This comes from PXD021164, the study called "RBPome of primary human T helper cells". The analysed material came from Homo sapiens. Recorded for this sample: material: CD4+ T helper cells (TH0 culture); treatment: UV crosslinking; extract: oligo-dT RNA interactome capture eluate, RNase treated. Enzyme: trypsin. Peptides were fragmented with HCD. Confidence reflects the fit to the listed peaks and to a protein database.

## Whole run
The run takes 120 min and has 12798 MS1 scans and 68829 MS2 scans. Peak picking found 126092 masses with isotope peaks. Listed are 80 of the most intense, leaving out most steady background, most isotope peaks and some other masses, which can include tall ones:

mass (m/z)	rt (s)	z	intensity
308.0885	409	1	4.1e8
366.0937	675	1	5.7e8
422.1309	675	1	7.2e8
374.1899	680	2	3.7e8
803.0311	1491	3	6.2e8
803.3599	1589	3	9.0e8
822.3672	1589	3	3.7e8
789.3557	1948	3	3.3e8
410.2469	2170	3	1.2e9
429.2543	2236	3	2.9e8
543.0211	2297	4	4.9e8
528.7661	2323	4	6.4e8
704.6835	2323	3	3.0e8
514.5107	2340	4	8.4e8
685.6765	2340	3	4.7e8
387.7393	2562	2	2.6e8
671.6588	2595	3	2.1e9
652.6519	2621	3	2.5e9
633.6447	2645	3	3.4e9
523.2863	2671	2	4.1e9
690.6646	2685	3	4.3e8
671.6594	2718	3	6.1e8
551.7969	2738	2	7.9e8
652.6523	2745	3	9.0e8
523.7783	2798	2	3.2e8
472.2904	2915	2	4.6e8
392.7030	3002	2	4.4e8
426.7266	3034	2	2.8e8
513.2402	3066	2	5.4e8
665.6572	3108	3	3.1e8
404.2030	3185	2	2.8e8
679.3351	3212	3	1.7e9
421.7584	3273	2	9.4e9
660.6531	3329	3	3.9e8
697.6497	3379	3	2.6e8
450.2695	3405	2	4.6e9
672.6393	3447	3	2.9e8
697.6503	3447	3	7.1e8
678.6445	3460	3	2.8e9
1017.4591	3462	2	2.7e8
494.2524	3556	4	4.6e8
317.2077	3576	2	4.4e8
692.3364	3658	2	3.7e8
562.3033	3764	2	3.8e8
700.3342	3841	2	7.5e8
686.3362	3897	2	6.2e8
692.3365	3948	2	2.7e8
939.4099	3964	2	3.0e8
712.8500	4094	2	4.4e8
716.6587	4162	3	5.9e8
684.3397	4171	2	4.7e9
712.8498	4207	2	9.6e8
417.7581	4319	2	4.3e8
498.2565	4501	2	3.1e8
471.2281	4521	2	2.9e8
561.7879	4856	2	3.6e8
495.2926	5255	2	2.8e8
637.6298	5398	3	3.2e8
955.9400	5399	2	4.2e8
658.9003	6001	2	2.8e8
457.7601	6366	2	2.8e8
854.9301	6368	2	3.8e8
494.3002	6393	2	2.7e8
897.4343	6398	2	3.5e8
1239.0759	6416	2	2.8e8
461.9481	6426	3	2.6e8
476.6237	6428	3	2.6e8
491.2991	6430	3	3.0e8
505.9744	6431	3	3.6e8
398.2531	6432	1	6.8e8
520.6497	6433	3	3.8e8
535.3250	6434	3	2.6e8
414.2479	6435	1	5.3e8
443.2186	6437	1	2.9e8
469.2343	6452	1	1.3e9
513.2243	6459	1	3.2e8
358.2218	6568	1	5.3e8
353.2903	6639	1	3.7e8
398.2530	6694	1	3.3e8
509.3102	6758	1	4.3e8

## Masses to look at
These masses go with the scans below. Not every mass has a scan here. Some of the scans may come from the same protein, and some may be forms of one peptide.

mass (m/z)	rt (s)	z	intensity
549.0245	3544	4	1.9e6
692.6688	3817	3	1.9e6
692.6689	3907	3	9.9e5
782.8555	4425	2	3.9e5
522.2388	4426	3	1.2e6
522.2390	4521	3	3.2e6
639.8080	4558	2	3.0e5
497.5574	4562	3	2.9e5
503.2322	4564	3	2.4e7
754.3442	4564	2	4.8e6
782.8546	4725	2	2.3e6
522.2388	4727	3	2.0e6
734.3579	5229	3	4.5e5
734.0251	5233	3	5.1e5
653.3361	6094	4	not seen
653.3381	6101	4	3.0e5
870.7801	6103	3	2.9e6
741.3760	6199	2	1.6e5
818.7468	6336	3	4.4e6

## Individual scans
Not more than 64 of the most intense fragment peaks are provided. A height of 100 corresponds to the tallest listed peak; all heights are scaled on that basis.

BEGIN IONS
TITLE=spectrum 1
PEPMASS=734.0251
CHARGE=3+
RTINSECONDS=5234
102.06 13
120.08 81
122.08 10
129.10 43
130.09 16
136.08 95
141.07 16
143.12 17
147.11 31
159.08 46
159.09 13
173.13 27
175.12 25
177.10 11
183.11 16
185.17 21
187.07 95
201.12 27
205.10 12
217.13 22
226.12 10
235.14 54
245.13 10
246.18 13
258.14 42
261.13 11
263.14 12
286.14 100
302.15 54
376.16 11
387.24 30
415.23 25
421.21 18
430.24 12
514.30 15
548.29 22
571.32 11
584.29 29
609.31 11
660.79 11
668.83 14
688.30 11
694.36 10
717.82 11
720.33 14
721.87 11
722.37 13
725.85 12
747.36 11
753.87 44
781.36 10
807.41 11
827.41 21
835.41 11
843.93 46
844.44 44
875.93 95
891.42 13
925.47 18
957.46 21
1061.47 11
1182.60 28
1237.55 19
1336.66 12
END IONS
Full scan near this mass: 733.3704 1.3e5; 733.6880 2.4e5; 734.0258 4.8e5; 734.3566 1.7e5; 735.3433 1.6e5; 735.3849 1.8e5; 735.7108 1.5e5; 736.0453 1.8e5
Sequence: GEVYPFGIVGM[+15.9949]ANKGDC[+57.0215]LQK isolated at M+1 99%
Peak identities: 102.06 immonium E | 120.08 immonium F | 129.10 y1-H2O | 130.09 y1-NH3 | 136.08 immonium Y | 147.11 y1 | 159.08 a2 | 177.10 internal FG-CO | 187.07 b2 | 205.10 internal FG | 217.13 internal PF-CO | 235.14 internal VY-CO | 245.13 internal PF | 258.14 a3 | 263.14 internal VY | 286.14 b3 | 302.15 internal PFG | 415.23 internal PFGI | 514.30 internal PFGIV | 548.29 y4 | 571.32 internal PFGIVG | 668.83 y12++ | 720.33 y6 | 721.87 y14-CH4SO++ | 722.37 y14-CH4SO++ M+1 | 753.87 y14++ | 827.41 y15++ | 875.93 y16++ | 925.47 y17-CH4SO++ | 957.46 y17++

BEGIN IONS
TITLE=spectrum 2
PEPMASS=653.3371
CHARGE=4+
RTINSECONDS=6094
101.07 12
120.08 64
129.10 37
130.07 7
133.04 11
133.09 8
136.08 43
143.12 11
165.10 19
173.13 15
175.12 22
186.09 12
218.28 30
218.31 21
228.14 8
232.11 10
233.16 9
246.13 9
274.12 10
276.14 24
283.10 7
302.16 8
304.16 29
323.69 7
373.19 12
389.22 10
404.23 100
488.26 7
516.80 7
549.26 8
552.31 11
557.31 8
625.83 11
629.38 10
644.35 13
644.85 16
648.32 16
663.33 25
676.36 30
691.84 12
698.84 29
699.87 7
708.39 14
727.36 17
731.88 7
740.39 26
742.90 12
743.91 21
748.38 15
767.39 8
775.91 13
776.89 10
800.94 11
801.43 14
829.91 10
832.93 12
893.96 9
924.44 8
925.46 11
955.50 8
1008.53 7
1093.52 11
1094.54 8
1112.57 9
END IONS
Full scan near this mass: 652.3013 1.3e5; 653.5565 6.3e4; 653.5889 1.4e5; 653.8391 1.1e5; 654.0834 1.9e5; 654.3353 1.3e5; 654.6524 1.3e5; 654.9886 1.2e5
Sequence: FQLC[+57.0215]VLGQNAQTM[+15.9949]AYNITPLRR 99%
Peak identities: 101.07 immonium Q | 120.08 immonium F | 133.04 immonium C(cam) | 136.08 immonium Y | 175.12 y1 | 276.14 b2 | 373.19 internal LC[+57.0215]V | 389.22 b3 | 516.80 y8++ | 549.26 b4 | 552.31 y9++ | 625.83 y10++ | 648.32 b5 | 676.36 y11++ | 708.39 y12-CH4SO++ | 731.88 y12-NH3++ | 740.39 y12++ | 743.91 y13-CH4SO++ | 767.39 y13-NH3++ | 775.91 y13++ | 800.94 y14-CH4SO++ | 832.93 y14++ | 925.46 y16++

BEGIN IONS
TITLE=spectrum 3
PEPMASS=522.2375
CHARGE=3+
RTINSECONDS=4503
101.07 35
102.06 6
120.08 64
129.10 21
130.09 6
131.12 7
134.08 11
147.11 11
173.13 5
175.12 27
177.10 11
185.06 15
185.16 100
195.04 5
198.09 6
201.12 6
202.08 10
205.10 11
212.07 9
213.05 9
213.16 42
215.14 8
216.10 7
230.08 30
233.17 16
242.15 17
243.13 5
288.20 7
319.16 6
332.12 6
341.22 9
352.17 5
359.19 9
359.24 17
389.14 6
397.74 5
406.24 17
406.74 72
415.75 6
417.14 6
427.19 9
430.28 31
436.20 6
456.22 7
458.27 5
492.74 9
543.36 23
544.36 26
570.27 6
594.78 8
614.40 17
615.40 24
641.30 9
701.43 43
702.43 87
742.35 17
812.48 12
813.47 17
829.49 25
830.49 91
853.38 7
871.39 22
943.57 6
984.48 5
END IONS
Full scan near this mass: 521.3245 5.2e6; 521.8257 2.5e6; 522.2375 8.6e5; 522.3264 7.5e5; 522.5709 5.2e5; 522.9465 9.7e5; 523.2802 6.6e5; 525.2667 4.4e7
Sequence: DNFGFIETANHD[+57.0215]K 70%; alternatively DNFGFIETANH[+57.0215]DK 20%
The peaks do not settle the modification site.
Peak identities under the best match: 102.06 immonium E | 120.08 immonium F | 129.10 y1-H2O | 130.09 y1-NH3 | 147.11 y1 | 202.08 a2 | 212.07 b2-H2O | 213.05 b2-NH3 | 230.08 b2 | 319.16 y2 | 352.17 internal FGF | 417.14 b4-NH3 | 427.19 y7-H2O++ | 436.20 y7++ | 456.22 y3 | 492.74 y8++ | 570.27 y4 | 594.78 y10++ | 641.30 y5 | 742.35 y6 | 853.38 y7-H2O | 871.39 y7 | 984.48 y8

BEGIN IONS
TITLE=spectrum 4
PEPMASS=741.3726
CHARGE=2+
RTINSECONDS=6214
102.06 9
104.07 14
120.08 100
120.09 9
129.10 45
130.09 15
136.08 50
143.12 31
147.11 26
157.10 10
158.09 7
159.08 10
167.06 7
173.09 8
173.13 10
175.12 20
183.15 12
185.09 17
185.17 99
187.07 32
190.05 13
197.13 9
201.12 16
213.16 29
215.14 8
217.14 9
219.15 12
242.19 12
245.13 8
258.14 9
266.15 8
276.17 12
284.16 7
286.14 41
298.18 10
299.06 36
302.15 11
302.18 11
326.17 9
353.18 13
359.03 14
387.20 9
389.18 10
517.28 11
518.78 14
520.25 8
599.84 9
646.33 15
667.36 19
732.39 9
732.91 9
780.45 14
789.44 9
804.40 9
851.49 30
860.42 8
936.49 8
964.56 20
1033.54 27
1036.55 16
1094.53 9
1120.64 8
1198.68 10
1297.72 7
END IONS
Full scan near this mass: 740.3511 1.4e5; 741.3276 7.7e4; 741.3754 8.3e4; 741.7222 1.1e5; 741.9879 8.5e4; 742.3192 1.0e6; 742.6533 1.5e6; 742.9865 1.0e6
Sequence: GEVYPFGIVGMANK 99%
Peak identities: 102.06 immonium E | 120.08 immonium F | 129.10 y1-H2O | 130.09 y1-NH3 | 136.08 immonium Y | 147.11 y1 | 159.08 a2 | 187.07 b2 | 258.14 a3 | 286.14 b3 | 302.15 internal PFG | 517.28 y10++ | 520.25 y5 | 936.49 y9 | 1033.54 y10

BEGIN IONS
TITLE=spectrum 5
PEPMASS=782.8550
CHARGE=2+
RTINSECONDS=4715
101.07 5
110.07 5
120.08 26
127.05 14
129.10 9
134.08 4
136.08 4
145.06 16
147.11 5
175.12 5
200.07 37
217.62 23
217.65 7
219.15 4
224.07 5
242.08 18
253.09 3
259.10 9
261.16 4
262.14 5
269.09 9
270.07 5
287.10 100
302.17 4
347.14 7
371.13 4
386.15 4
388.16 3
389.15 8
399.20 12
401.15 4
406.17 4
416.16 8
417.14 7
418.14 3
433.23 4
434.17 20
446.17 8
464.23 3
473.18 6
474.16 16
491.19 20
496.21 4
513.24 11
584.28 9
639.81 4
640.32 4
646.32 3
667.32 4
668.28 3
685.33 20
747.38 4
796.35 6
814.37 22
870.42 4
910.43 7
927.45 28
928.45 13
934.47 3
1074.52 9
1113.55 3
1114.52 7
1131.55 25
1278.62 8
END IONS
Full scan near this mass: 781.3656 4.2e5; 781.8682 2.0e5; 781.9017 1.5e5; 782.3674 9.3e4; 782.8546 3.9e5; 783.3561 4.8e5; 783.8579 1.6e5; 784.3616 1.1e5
Sequence: D[+57.0215]NFGFIETANHDK 50%; alternatively [+57.0215]-DNFGFIETANHDK 20%
The peaks do not settle the modification site.
Peak identities under the best match: 110.07 immonium H | 120.08 immonium F | 129.10 y1-H2O | 145.06 a1 | 147.11 y1 | 253.09 internal HD | 259.10 a2 | 261.16 internal FI | 262.14 y2 | 269.09 b2-H2O | 270.07 b2-NH3 | 287.10 b2 | 399.20 y3 | 406.17 a3 | 416.16 b3-H2O | 417.14 b3-NH3 | 434.17 b3 | 464.23 y8++ | 473.18 b4-H2O | 474.16 b4-NH3 | 491.19 b4 | 496.21 y4-NH3 | 513.24 y4 | 584.28 y5 | 639.81 y11++ | 667.32 y6-H2O | 685.33 y6 | 814.37 y7 | 910.43 y8-NH3 | 927.45 y8 | 1074.52 y9 | 1114.52 y10-NH3 | 1131.55 y10 | 1278.62 y11

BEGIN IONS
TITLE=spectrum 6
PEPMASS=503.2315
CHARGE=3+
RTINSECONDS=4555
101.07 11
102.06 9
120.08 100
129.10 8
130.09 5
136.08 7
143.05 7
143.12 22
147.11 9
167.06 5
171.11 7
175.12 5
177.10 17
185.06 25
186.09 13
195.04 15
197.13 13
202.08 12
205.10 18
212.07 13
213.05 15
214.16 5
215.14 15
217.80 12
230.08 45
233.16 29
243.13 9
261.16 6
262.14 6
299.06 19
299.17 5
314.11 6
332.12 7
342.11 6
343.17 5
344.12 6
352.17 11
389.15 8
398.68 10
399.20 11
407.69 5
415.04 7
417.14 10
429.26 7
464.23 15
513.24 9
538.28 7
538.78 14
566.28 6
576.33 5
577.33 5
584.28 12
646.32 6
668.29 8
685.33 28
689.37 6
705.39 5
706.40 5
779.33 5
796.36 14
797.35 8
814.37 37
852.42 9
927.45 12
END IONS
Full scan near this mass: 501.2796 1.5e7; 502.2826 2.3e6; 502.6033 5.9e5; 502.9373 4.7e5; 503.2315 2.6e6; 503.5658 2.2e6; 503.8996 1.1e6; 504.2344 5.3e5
Sequence: DNFGFIETANHDK 99%
Peak identities: 102.06 immonium E | 120.08 immonium F | 129.10 y1-H2O | 130.09 y1-NH3 | 147.11 y1 | 177.10 internal FG-CO | 186.09 internal AN | 202.08 a2 | 205.10 internal FG | 212.07 b2-H2O | 213.05 b2-NH3 | 215.14 internal IE-CO | 230.08 b2 | 233.16 internal FI-CO | 243.13 internal IE | 261.16 internal FI | 262.14 y2 | 343.17 y6++ | 352.17 internal FGF | 398.68 y7-H2O++ | 399.20 y3 | 407.69 y7++ | 417.14 b4-NH3 | 464.23 y8++ | 513.24 y4 | 566.28 y10++ | 584.28 y5 | 685.33 y6 | 796.36 y7-H2O | 797.35 y7-NH3 | 814.37 y7 | 927.45 y8

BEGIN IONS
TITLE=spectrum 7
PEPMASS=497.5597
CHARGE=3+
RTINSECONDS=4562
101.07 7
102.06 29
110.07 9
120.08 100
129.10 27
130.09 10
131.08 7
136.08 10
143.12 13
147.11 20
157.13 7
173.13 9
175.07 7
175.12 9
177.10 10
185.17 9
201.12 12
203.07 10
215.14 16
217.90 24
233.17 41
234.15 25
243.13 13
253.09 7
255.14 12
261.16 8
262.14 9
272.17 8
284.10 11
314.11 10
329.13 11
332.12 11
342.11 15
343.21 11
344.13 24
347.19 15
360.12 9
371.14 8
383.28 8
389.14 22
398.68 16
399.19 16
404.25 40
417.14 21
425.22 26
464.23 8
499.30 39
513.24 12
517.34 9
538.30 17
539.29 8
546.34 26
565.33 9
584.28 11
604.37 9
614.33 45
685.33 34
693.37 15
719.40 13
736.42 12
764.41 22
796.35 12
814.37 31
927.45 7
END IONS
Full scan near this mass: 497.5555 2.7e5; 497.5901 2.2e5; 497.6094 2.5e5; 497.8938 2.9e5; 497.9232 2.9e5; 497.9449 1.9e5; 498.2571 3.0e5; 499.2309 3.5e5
Sequence: DN[-17.0265]FGFIETANHDK 40%
Peak identities: 102.06 immonium E | 110.07 immonium H | 120.08 immonium F | 129.10 y1-H2O | 130.09 y1-NH3 | 147.11 y1 | 262.14 y2 | 332.12 a3 | 342.11 b3-H2O | 360.12 b3 | 389.14 a4 | 398.68 y7-H2O++ | 399.19 y3 | 417.14 b4 | 464.23 y8++ | 513.24 y4 | 584.28 y5 | 685.33 y6 | 796.35 y7-H2O | 814.37 y7 | 927.45 y8

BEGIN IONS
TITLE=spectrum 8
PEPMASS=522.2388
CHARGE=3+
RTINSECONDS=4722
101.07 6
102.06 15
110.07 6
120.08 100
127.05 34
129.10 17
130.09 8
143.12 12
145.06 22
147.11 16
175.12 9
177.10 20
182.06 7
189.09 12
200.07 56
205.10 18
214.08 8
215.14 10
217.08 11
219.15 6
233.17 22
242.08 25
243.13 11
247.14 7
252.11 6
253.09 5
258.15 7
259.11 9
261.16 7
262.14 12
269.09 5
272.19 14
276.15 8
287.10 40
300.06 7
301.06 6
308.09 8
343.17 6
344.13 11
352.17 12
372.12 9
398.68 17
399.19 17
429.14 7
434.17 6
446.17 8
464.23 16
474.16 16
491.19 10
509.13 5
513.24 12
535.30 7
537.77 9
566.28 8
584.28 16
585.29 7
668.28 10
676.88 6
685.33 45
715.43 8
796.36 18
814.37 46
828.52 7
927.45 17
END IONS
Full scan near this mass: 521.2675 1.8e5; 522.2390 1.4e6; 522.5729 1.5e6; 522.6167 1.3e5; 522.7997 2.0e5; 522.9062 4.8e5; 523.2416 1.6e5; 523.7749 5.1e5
Against scan 6, this peptide measures about 57.02 Da heavier. Recurring here: scan 6's y4, y5, y6, y6++, y7, y8, y8++ and y10++. Shifted by that mass: scan 6's b2 to 287.10.
Sequence: [+57.0215]-DNFGFIETANHDK 55%; alternatively D[+57.0215]NFGFIETANHDK 20%
The peaks do not settle the modification site.
Peak identities under the best match: 102.06 immonium E | 110.07 immonium H | 120.08 immonium F | 129.10 y1-H2O | 130.09 y1-NH3 | 145.06 a1 | 147.11 y1 | 177.10 internal FG-CO | 205.10 internal FG | 215.14 internal IE-CO | 233.17 internal FI-CO | 243.13 internal IE | 252.11 internal NH | 253.09 internal HD | 259.11 a2 | 261.16 internal FI | 262.14 y2 | 269.09 b2-H2O | 287.10 b2 | 343.17 y6++ | 352.17 internal FGF | 398.68 y7-H2O++ | 399.19 y3 | 434.17 b3 | 464.23 y8++ | 474.16 b4-NH3 | 491.19 b4 | 513.24 y4 | 537.77 y9++ | 566.28 y10++ | 584.28 y5 | 685.33 y6 | 796.36 y7-H2O | 814.37 y7 | 927.45 y8

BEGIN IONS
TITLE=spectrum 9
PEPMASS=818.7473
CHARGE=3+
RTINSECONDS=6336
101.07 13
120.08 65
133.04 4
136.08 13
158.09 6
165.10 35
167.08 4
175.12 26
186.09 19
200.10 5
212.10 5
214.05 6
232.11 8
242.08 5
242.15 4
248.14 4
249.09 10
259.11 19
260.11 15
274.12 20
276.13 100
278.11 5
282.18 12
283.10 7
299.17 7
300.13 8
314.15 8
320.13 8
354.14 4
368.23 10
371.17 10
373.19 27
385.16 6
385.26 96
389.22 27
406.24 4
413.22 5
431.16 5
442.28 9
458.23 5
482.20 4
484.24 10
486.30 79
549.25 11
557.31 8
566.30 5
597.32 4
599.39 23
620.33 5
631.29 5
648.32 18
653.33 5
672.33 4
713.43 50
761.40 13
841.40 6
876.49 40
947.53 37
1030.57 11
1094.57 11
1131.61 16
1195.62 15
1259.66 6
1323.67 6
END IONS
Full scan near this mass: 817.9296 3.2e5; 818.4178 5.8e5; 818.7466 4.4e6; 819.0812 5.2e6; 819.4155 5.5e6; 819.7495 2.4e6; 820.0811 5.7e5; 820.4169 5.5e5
Relative to scan 2, the neutral mass is about 156.10 Da lighter. Shared peaks include that scan's b2, b3, b4, b5 and y1.
Sequence: FQLC[+57.0215]VLGQNAQTM[+15.9949]AYNITPLR 99%
Peak identities: 101.07 immonium Q | 120.08 immonium F | 133.04 immonium C(cam) | 136.08 immonium Y | 158.09 y1-NH3 | 175.12 y1 | 186.09 internal GQ | 200.10 internal AQ | 232.11 internal C[+57.0215]V-CO | 242.15 internal QL | 248.14 a2 | 249.09 internal TM[+15.9949] | 259.11 b2-NH3 | 260.11 internal C[+57.0215]V | 274.12 internal LC[+57.0215] | 276.13 b2 | 278.11 internal YN | 299.17 internal LGQ | 300.13 internal GQN | 314.15 internal QNA | 320.13 internal TM[+15.9949]A | 368.23 y3-NH3 | 371.17 internal GQNA | 373.19 internal LC[+57.0215]V | 385.26 y3 | 389.22 b3 | 413.22 internal LGQN | 486.30 y4 | 549.25 b4 | 599.39 y5 | 620.33 a5 | 631.29 b5-NH3 | 648.32 b5 | 653.33 y11-H2O++ | 713.43 y6 | 761.40 b6 | 876.49 y7 | 947.53 y8 | 1030.57 y9-CH4SO | 1094.57 y9 | 1131.61 y10-CH4SO | 1195.62 y10 | 1323.67 y11

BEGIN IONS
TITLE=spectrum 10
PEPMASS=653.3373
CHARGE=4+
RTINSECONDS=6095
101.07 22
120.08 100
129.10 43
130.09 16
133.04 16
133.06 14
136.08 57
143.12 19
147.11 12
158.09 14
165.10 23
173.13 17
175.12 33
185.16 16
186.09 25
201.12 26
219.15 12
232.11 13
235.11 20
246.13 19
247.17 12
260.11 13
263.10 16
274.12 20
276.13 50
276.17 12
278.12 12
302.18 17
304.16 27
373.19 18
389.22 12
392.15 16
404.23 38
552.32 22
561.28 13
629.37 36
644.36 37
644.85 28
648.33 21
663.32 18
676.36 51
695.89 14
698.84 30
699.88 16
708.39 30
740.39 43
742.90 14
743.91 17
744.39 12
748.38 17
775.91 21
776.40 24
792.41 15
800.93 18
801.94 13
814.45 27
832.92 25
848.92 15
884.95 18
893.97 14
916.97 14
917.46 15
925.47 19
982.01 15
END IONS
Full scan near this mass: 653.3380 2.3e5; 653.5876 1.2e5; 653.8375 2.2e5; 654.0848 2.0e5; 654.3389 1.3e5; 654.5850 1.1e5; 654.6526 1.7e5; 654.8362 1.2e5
The same precursor as scan 2 and at about the same time. Shared peaks include that scan's b5, y1, y9++, y11++, y12++, y13++, y14++ and y16++.
Sequence: FQLC[+57.0215]VLGQNAQTM[+15.9949]AYNITPLRR 90%
Peak identities: 101.07 immonium Q | 120.08 immonium F | 133.04 immonium C(cam) | 136.08 immonium Y | 158.09 y1-NH3 | 175.12 y1 | 276.13 b2 | 373.19 internal LC[+57.0215]V | 389.22 b3 | 552.32 y9++ | 648.33 b5 | 676.36 y11++ | 708.39 y12-CH4SO++ | 740.39 y12++ | 743.91 y13-CH4SO++ | 775.91 y13++ | 832.92 y14++ | 916.97 y16-NH3++ | 925.47 y16++ | 982.01 y17++

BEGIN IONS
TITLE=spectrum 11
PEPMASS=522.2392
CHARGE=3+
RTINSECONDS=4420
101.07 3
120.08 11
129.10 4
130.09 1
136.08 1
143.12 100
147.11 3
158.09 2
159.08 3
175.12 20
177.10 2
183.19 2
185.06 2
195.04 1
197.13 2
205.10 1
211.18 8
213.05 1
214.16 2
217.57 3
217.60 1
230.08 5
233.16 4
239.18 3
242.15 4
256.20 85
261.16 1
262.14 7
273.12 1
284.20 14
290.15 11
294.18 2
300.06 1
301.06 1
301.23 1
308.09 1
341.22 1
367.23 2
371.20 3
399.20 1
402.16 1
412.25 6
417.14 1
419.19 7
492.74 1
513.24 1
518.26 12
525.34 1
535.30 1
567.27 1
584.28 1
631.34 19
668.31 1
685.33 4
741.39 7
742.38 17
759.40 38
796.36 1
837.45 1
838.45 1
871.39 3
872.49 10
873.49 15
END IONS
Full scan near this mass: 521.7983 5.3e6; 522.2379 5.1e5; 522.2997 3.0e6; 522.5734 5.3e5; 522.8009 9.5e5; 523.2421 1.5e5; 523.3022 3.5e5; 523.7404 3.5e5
Sequence: DNFGFIE[+57.0215]TANHDK 40%
Peak identities: 120.08 immonium F | 129.10 y1-H2O | 130.09 y1-NH3 | 147.11 y1 | 213.05 b2-NH3 | 230.08 b2 | 262.14 y2 | 399.20 y3 | 417.14 b4-NH3 | 492.74 y8++ | 513.24 y4 | 584.28 y5 | 668.31 y11++ | 685.33 y6 | 871.39 y7

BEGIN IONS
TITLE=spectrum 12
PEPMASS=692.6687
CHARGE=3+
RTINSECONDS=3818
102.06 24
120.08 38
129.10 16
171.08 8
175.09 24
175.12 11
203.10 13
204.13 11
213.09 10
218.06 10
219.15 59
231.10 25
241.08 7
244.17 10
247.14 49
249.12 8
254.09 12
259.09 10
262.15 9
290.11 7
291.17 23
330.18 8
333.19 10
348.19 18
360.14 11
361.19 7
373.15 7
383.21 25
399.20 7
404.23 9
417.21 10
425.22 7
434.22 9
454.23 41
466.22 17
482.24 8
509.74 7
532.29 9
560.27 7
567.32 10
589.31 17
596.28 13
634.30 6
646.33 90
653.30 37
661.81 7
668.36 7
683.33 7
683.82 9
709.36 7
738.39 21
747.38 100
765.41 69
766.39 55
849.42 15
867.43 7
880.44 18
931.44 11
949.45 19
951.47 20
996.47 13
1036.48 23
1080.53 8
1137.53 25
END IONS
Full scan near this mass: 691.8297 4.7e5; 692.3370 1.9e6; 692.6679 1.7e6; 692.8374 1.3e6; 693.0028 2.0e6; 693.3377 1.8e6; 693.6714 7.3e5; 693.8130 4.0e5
Sequence: TH[+57.0215]SVNGITEEADPTIYSGK 55%; alternatively [+57.0215]-THSVNGITEEADPTIYSGK 15%
The peaks do not settle the modification site.
Peak identities under the best match: 102.06 immonium E | 129.10 y1-H2O | 204.13 y2 | 291.17 y3 | 360.14 internal TEE | 383.21 y7++ | 425.22 b8-H2O++ | 434.22 b8++ | 454.23 y4 | 482.24 b4 | 567.32 y5 | 596.28 b5 | 653.30 b6 | 668.36 y6 | 765.41 y7 | 849.42 b8-H2O | 867.43 b8 | 880.44 y8 | 951.47 y9 | 996.47 b9 | 1080.53 y10

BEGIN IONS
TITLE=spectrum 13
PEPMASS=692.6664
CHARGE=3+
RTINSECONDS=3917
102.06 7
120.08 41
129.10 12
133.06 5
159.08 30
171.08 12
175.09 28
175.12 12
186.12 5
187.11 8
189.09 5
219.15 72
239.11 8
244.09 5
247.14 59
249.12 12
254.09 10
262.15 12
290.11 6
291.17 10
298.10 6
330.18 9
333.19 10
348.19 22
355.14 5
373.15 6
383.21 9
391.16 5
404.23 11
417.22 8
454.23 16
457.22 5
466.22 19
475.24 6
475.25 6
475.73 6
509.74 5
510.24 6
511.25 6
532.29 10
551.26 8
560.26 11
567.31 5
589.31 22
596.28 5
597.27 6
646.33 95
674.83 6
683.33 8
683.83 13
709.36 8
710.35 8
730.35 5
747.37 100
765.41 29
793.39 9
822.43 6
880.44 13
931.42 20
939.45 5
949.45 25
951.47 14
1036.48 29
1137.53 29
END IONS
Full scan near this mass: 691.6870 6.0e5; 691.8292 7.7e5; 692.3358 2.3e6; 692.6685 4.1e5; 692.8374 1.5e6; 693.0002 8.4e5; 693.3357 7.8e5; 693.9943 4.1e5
Sequence: THSVNGITEE[+57.0215]ADPTIYSGK 75%
Peak identities: 102.06 immonium E | 129.10 y1-H2O | 186.12 y2-H2O | 187.11 y2-NH3 | 239.11 b2 | 291.17 y3 | 383.21 y7++ | 454.23 y4 | 560.26 y10-H2O++ | 567.31 y5 | 596.28 b6 | 709.36 b7 | 765.41 y7 | 793.39 b8-NH3 | 880.44 y8 | 939.45 b9 | 951.47 y9 | 1137.53 y10

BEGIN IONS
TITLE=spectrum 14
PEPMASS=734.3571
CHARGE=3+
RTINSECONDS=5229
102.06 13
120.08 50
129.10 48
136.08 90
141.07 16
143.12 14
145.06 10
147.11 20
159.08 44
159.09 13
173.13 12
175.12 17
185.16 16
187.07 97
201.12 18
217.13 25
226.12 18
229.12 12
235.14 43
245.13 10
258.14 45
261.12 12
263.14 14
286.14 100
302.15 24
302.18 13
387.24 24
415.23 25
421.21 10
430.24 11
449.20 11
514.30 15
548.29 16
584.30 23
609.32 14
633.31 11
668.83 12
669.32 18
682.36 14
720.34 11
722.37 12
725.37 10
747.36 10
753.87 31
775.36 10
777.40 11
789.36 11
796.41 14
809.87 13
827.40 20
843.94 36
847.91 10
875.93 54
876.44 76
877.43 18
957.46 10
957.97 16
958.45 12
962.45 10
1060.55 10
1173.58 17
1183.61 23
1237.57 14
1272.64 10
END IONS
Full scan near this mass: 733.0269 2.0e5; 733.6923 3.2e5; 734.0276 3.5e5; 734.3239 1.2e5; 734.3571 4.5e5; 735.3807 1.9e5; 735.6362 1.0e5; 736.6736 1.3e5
Sequence: GEVYPFGIVGM[+15.9949]ANKGDC[+57.0215]LQK isolated at M+2 99%
Peak identities: 102.06 immonium E | 120.08 immonium F | 129.10 y1-H2O | 136.08 immonium Y | 147.11 y1 | 159.08 a2 | 187.07 b2 | 201.12 internal EV-CO | 217.13 internal PF-CO | 229.12 internal EV | 235.14 internal VY-CO | 245.13 internal PF | 258.14 a3 | 261.12 internal YP | 263.14 internal VY | 286.14 b3 | 415.23 internal PFGI | 421.21 a4 | 449.20 b4 | 514.30 internal PFGIV | 548.29 y4 | 668.83 y12++ | 669.32 y12++ M+1 | 720.34 y6 | 725.37 y13++ | 753.87 y14++ | 827.40 y15++ | 843.94 y16-CH4SO++ | 875.93 y16++ | 876.44 y16++ M+1 | 957.46 y17++ | 962.45 y8 | 1237.57 y11 | 1272.64 y12-CH4SO

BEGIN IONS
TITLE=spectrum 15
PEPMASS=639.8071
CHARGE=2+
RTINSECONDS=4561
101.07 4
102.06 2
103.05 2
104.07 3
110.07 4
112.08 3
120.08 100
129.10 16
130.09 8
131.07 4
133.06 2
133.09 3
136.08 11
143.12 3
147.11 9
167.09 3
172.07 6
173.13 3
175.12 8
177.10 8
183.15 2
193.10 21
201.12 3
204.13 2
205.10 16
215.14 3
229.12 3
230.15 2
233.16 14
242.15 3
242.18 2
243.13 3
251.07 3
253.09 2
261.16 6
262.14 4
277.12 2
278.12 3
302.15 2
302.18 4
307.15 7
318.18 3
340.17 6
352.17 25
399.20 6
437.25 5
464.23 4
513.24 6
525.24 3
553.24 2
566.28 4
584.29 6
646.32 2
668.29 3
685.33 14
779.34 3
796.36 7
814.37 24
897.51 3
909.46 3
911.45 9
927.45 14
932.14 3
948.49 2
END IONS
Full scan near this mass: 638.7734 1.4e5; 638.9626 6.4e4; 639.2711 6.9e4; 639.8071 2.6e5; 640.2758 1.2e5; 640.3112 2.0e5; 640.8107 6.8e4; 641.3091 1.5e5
Relative to scan 6, the neutral mass is about 229.07 Da lighter. The peaks in common include scan 6's y3, y4, y5, y6, y7, y8, y8++ and y10++.
Sequence: FGFIETANHDK 99%
Peak identities: 102.06 immonium E | 110.07 immonium H | 120.08 immonium F | 129.10 y1-H2O | 130.09 y1-NH3 | 147.11 y1 | 177.10 a2 | 205.10 b2 | 215.14 internal IE-CO | 233.16 internal FI-CO | 243.13 internal IE | 253.09 internal HD | 261.16 internal FI | 262.14 y2 | 352.17 b3 | 399.20 y3 | 464.23 y8++ | 513.24 y4 | 566.28 y10++ | 584.29 y5 | 685.33 y6 | 796.36 y7-H2O | 814.37 y7 | 927.45 y8

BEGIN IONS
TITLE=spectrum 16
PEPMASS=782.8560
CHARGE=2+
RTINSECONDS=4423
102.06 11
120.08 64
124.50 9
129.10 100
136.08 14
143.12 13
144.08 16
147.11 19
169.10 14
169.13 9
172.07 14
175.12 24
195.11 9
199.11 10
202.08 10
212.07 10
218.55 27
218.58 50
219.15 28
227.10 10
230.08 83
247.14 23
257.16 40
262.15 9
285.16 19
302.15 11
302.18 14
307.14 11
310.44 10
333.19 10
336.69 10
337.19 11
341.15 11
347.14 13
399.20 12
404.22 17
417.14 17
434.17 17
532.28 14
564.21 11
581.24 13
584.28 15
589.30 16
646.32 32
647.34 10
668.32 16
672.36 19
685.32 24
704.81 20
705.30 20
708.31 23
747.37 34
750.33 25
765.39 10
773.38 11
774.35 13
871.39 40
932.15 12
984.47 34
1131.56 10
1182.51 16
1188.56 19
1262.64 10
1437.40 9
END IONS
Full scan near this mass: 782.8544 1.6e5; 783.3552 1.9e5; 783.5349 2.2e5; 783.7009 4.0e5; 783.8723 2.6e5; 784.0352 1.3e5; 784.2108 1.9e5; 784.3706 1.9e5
Against scan 6, the neutral mass is about 57.02 Da heavier. Recurring here: that scan's b2, y1, y3, y5 and y6. Moved by the same mass: scan 6's y7 to 871.39, y8 to 984.47.
Sequence: DNFGFIE[+57.0215]TANHDK 90%
Peak identities: 120.08 immonium F | 129.10 y1-H2O | 147.11 y1 | 202.08 a2 | 212.07 b2-H2O | 230.08 b2 | 399.20 y3 | 417.14 b4-NH3 | 434.17 b4 | 564.21 b5-NH3 | 581.24 b5 | 584.28 y5 | 668.32 y11++ | 685.32 y6 | 774.35 parent-NH3++ | 871.39 y7 | 984.47 y8 | 1131.56 y9 | 1188.56 y10

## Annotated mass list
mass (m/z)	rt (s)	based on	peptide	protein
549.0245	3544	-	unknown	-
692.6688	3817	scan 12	TH[+57.0215]SVNGITEEADPTIYSGK (uncertain)	CSDE1, if the peptide is right
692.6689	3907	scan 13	THSVNGITEE[+57.0215]ADPTIYSGK (uncertain)	CSDE1, if the peptide is right
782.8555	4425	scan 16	DNFGFIE[+57.0215]TANHDK	CSDE1
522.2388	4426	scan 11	DNFGFIE[+57.0215]TANHDK (only a guess)	CSDE1, if the peptide is right
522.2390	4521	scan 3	DNFGFIETANHD[+57.0215]K (site uncertain)	CSDE1
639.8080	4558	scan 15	FGFIETANHDK	CSDE1
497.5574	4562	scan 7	DN[-17.0265]FGFIETANHDK (only a guess)	CSDE1, if the peptide is right
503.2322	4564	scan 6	DNFGFIETANHDK	CSDE1
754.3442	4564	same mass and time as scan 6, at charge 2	DNFGFIETANHDK	CSDE1
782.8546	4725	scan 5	D[+57.0215]NFGFIETANHDK (uncertain)	CSDE1, if the peptide is right
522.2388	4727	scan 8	[+57.0215]-DNFGFIETANHDK (uncertain)	CSDE1, if the peptide is right
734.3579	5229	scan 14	GEVYPFGIVGM[+15.9949]ANKGDC[+57.0215]LQK isolated at M+2	CSDE1
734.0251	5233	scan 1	GEVYPFGIVGM[+15.9949]ANKGDC[+57.0215]LQK isolated at M+1	CSDE1
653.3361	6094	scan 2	FQLC[+57.0215]VLGQNAQTM[+15.9949]AYNITPLRR	CSDE1
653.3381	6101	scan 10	FQLC[+57.0215]VLGQNAQTM[+15.9949]AYNITPLRR	CSDE1
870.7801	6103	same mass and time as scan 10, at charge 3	FQLC[+57.0215]VLGQNAQTM[+15.9949]AYNITPLRR	CSDE1
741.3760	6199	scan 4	GEVYPFGIVGMANK	CSDE1
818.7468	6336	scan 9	FQLC[+57.0215]VLGQNAQTM[+15.9949]AYNITPLR	CSDE1

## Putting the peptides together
- Scans 1, 2, 3, 4, 6, 9, 10, 14, 15 and 16: 6 peptides of Cold shock domain-containing protein E1 (CSDE1, O75534). These scans cover residues 528-540, 629-648 and 654-675 of its 798 residues. Scans 5, 7, 8, 11, 12 and 13 may belong here too.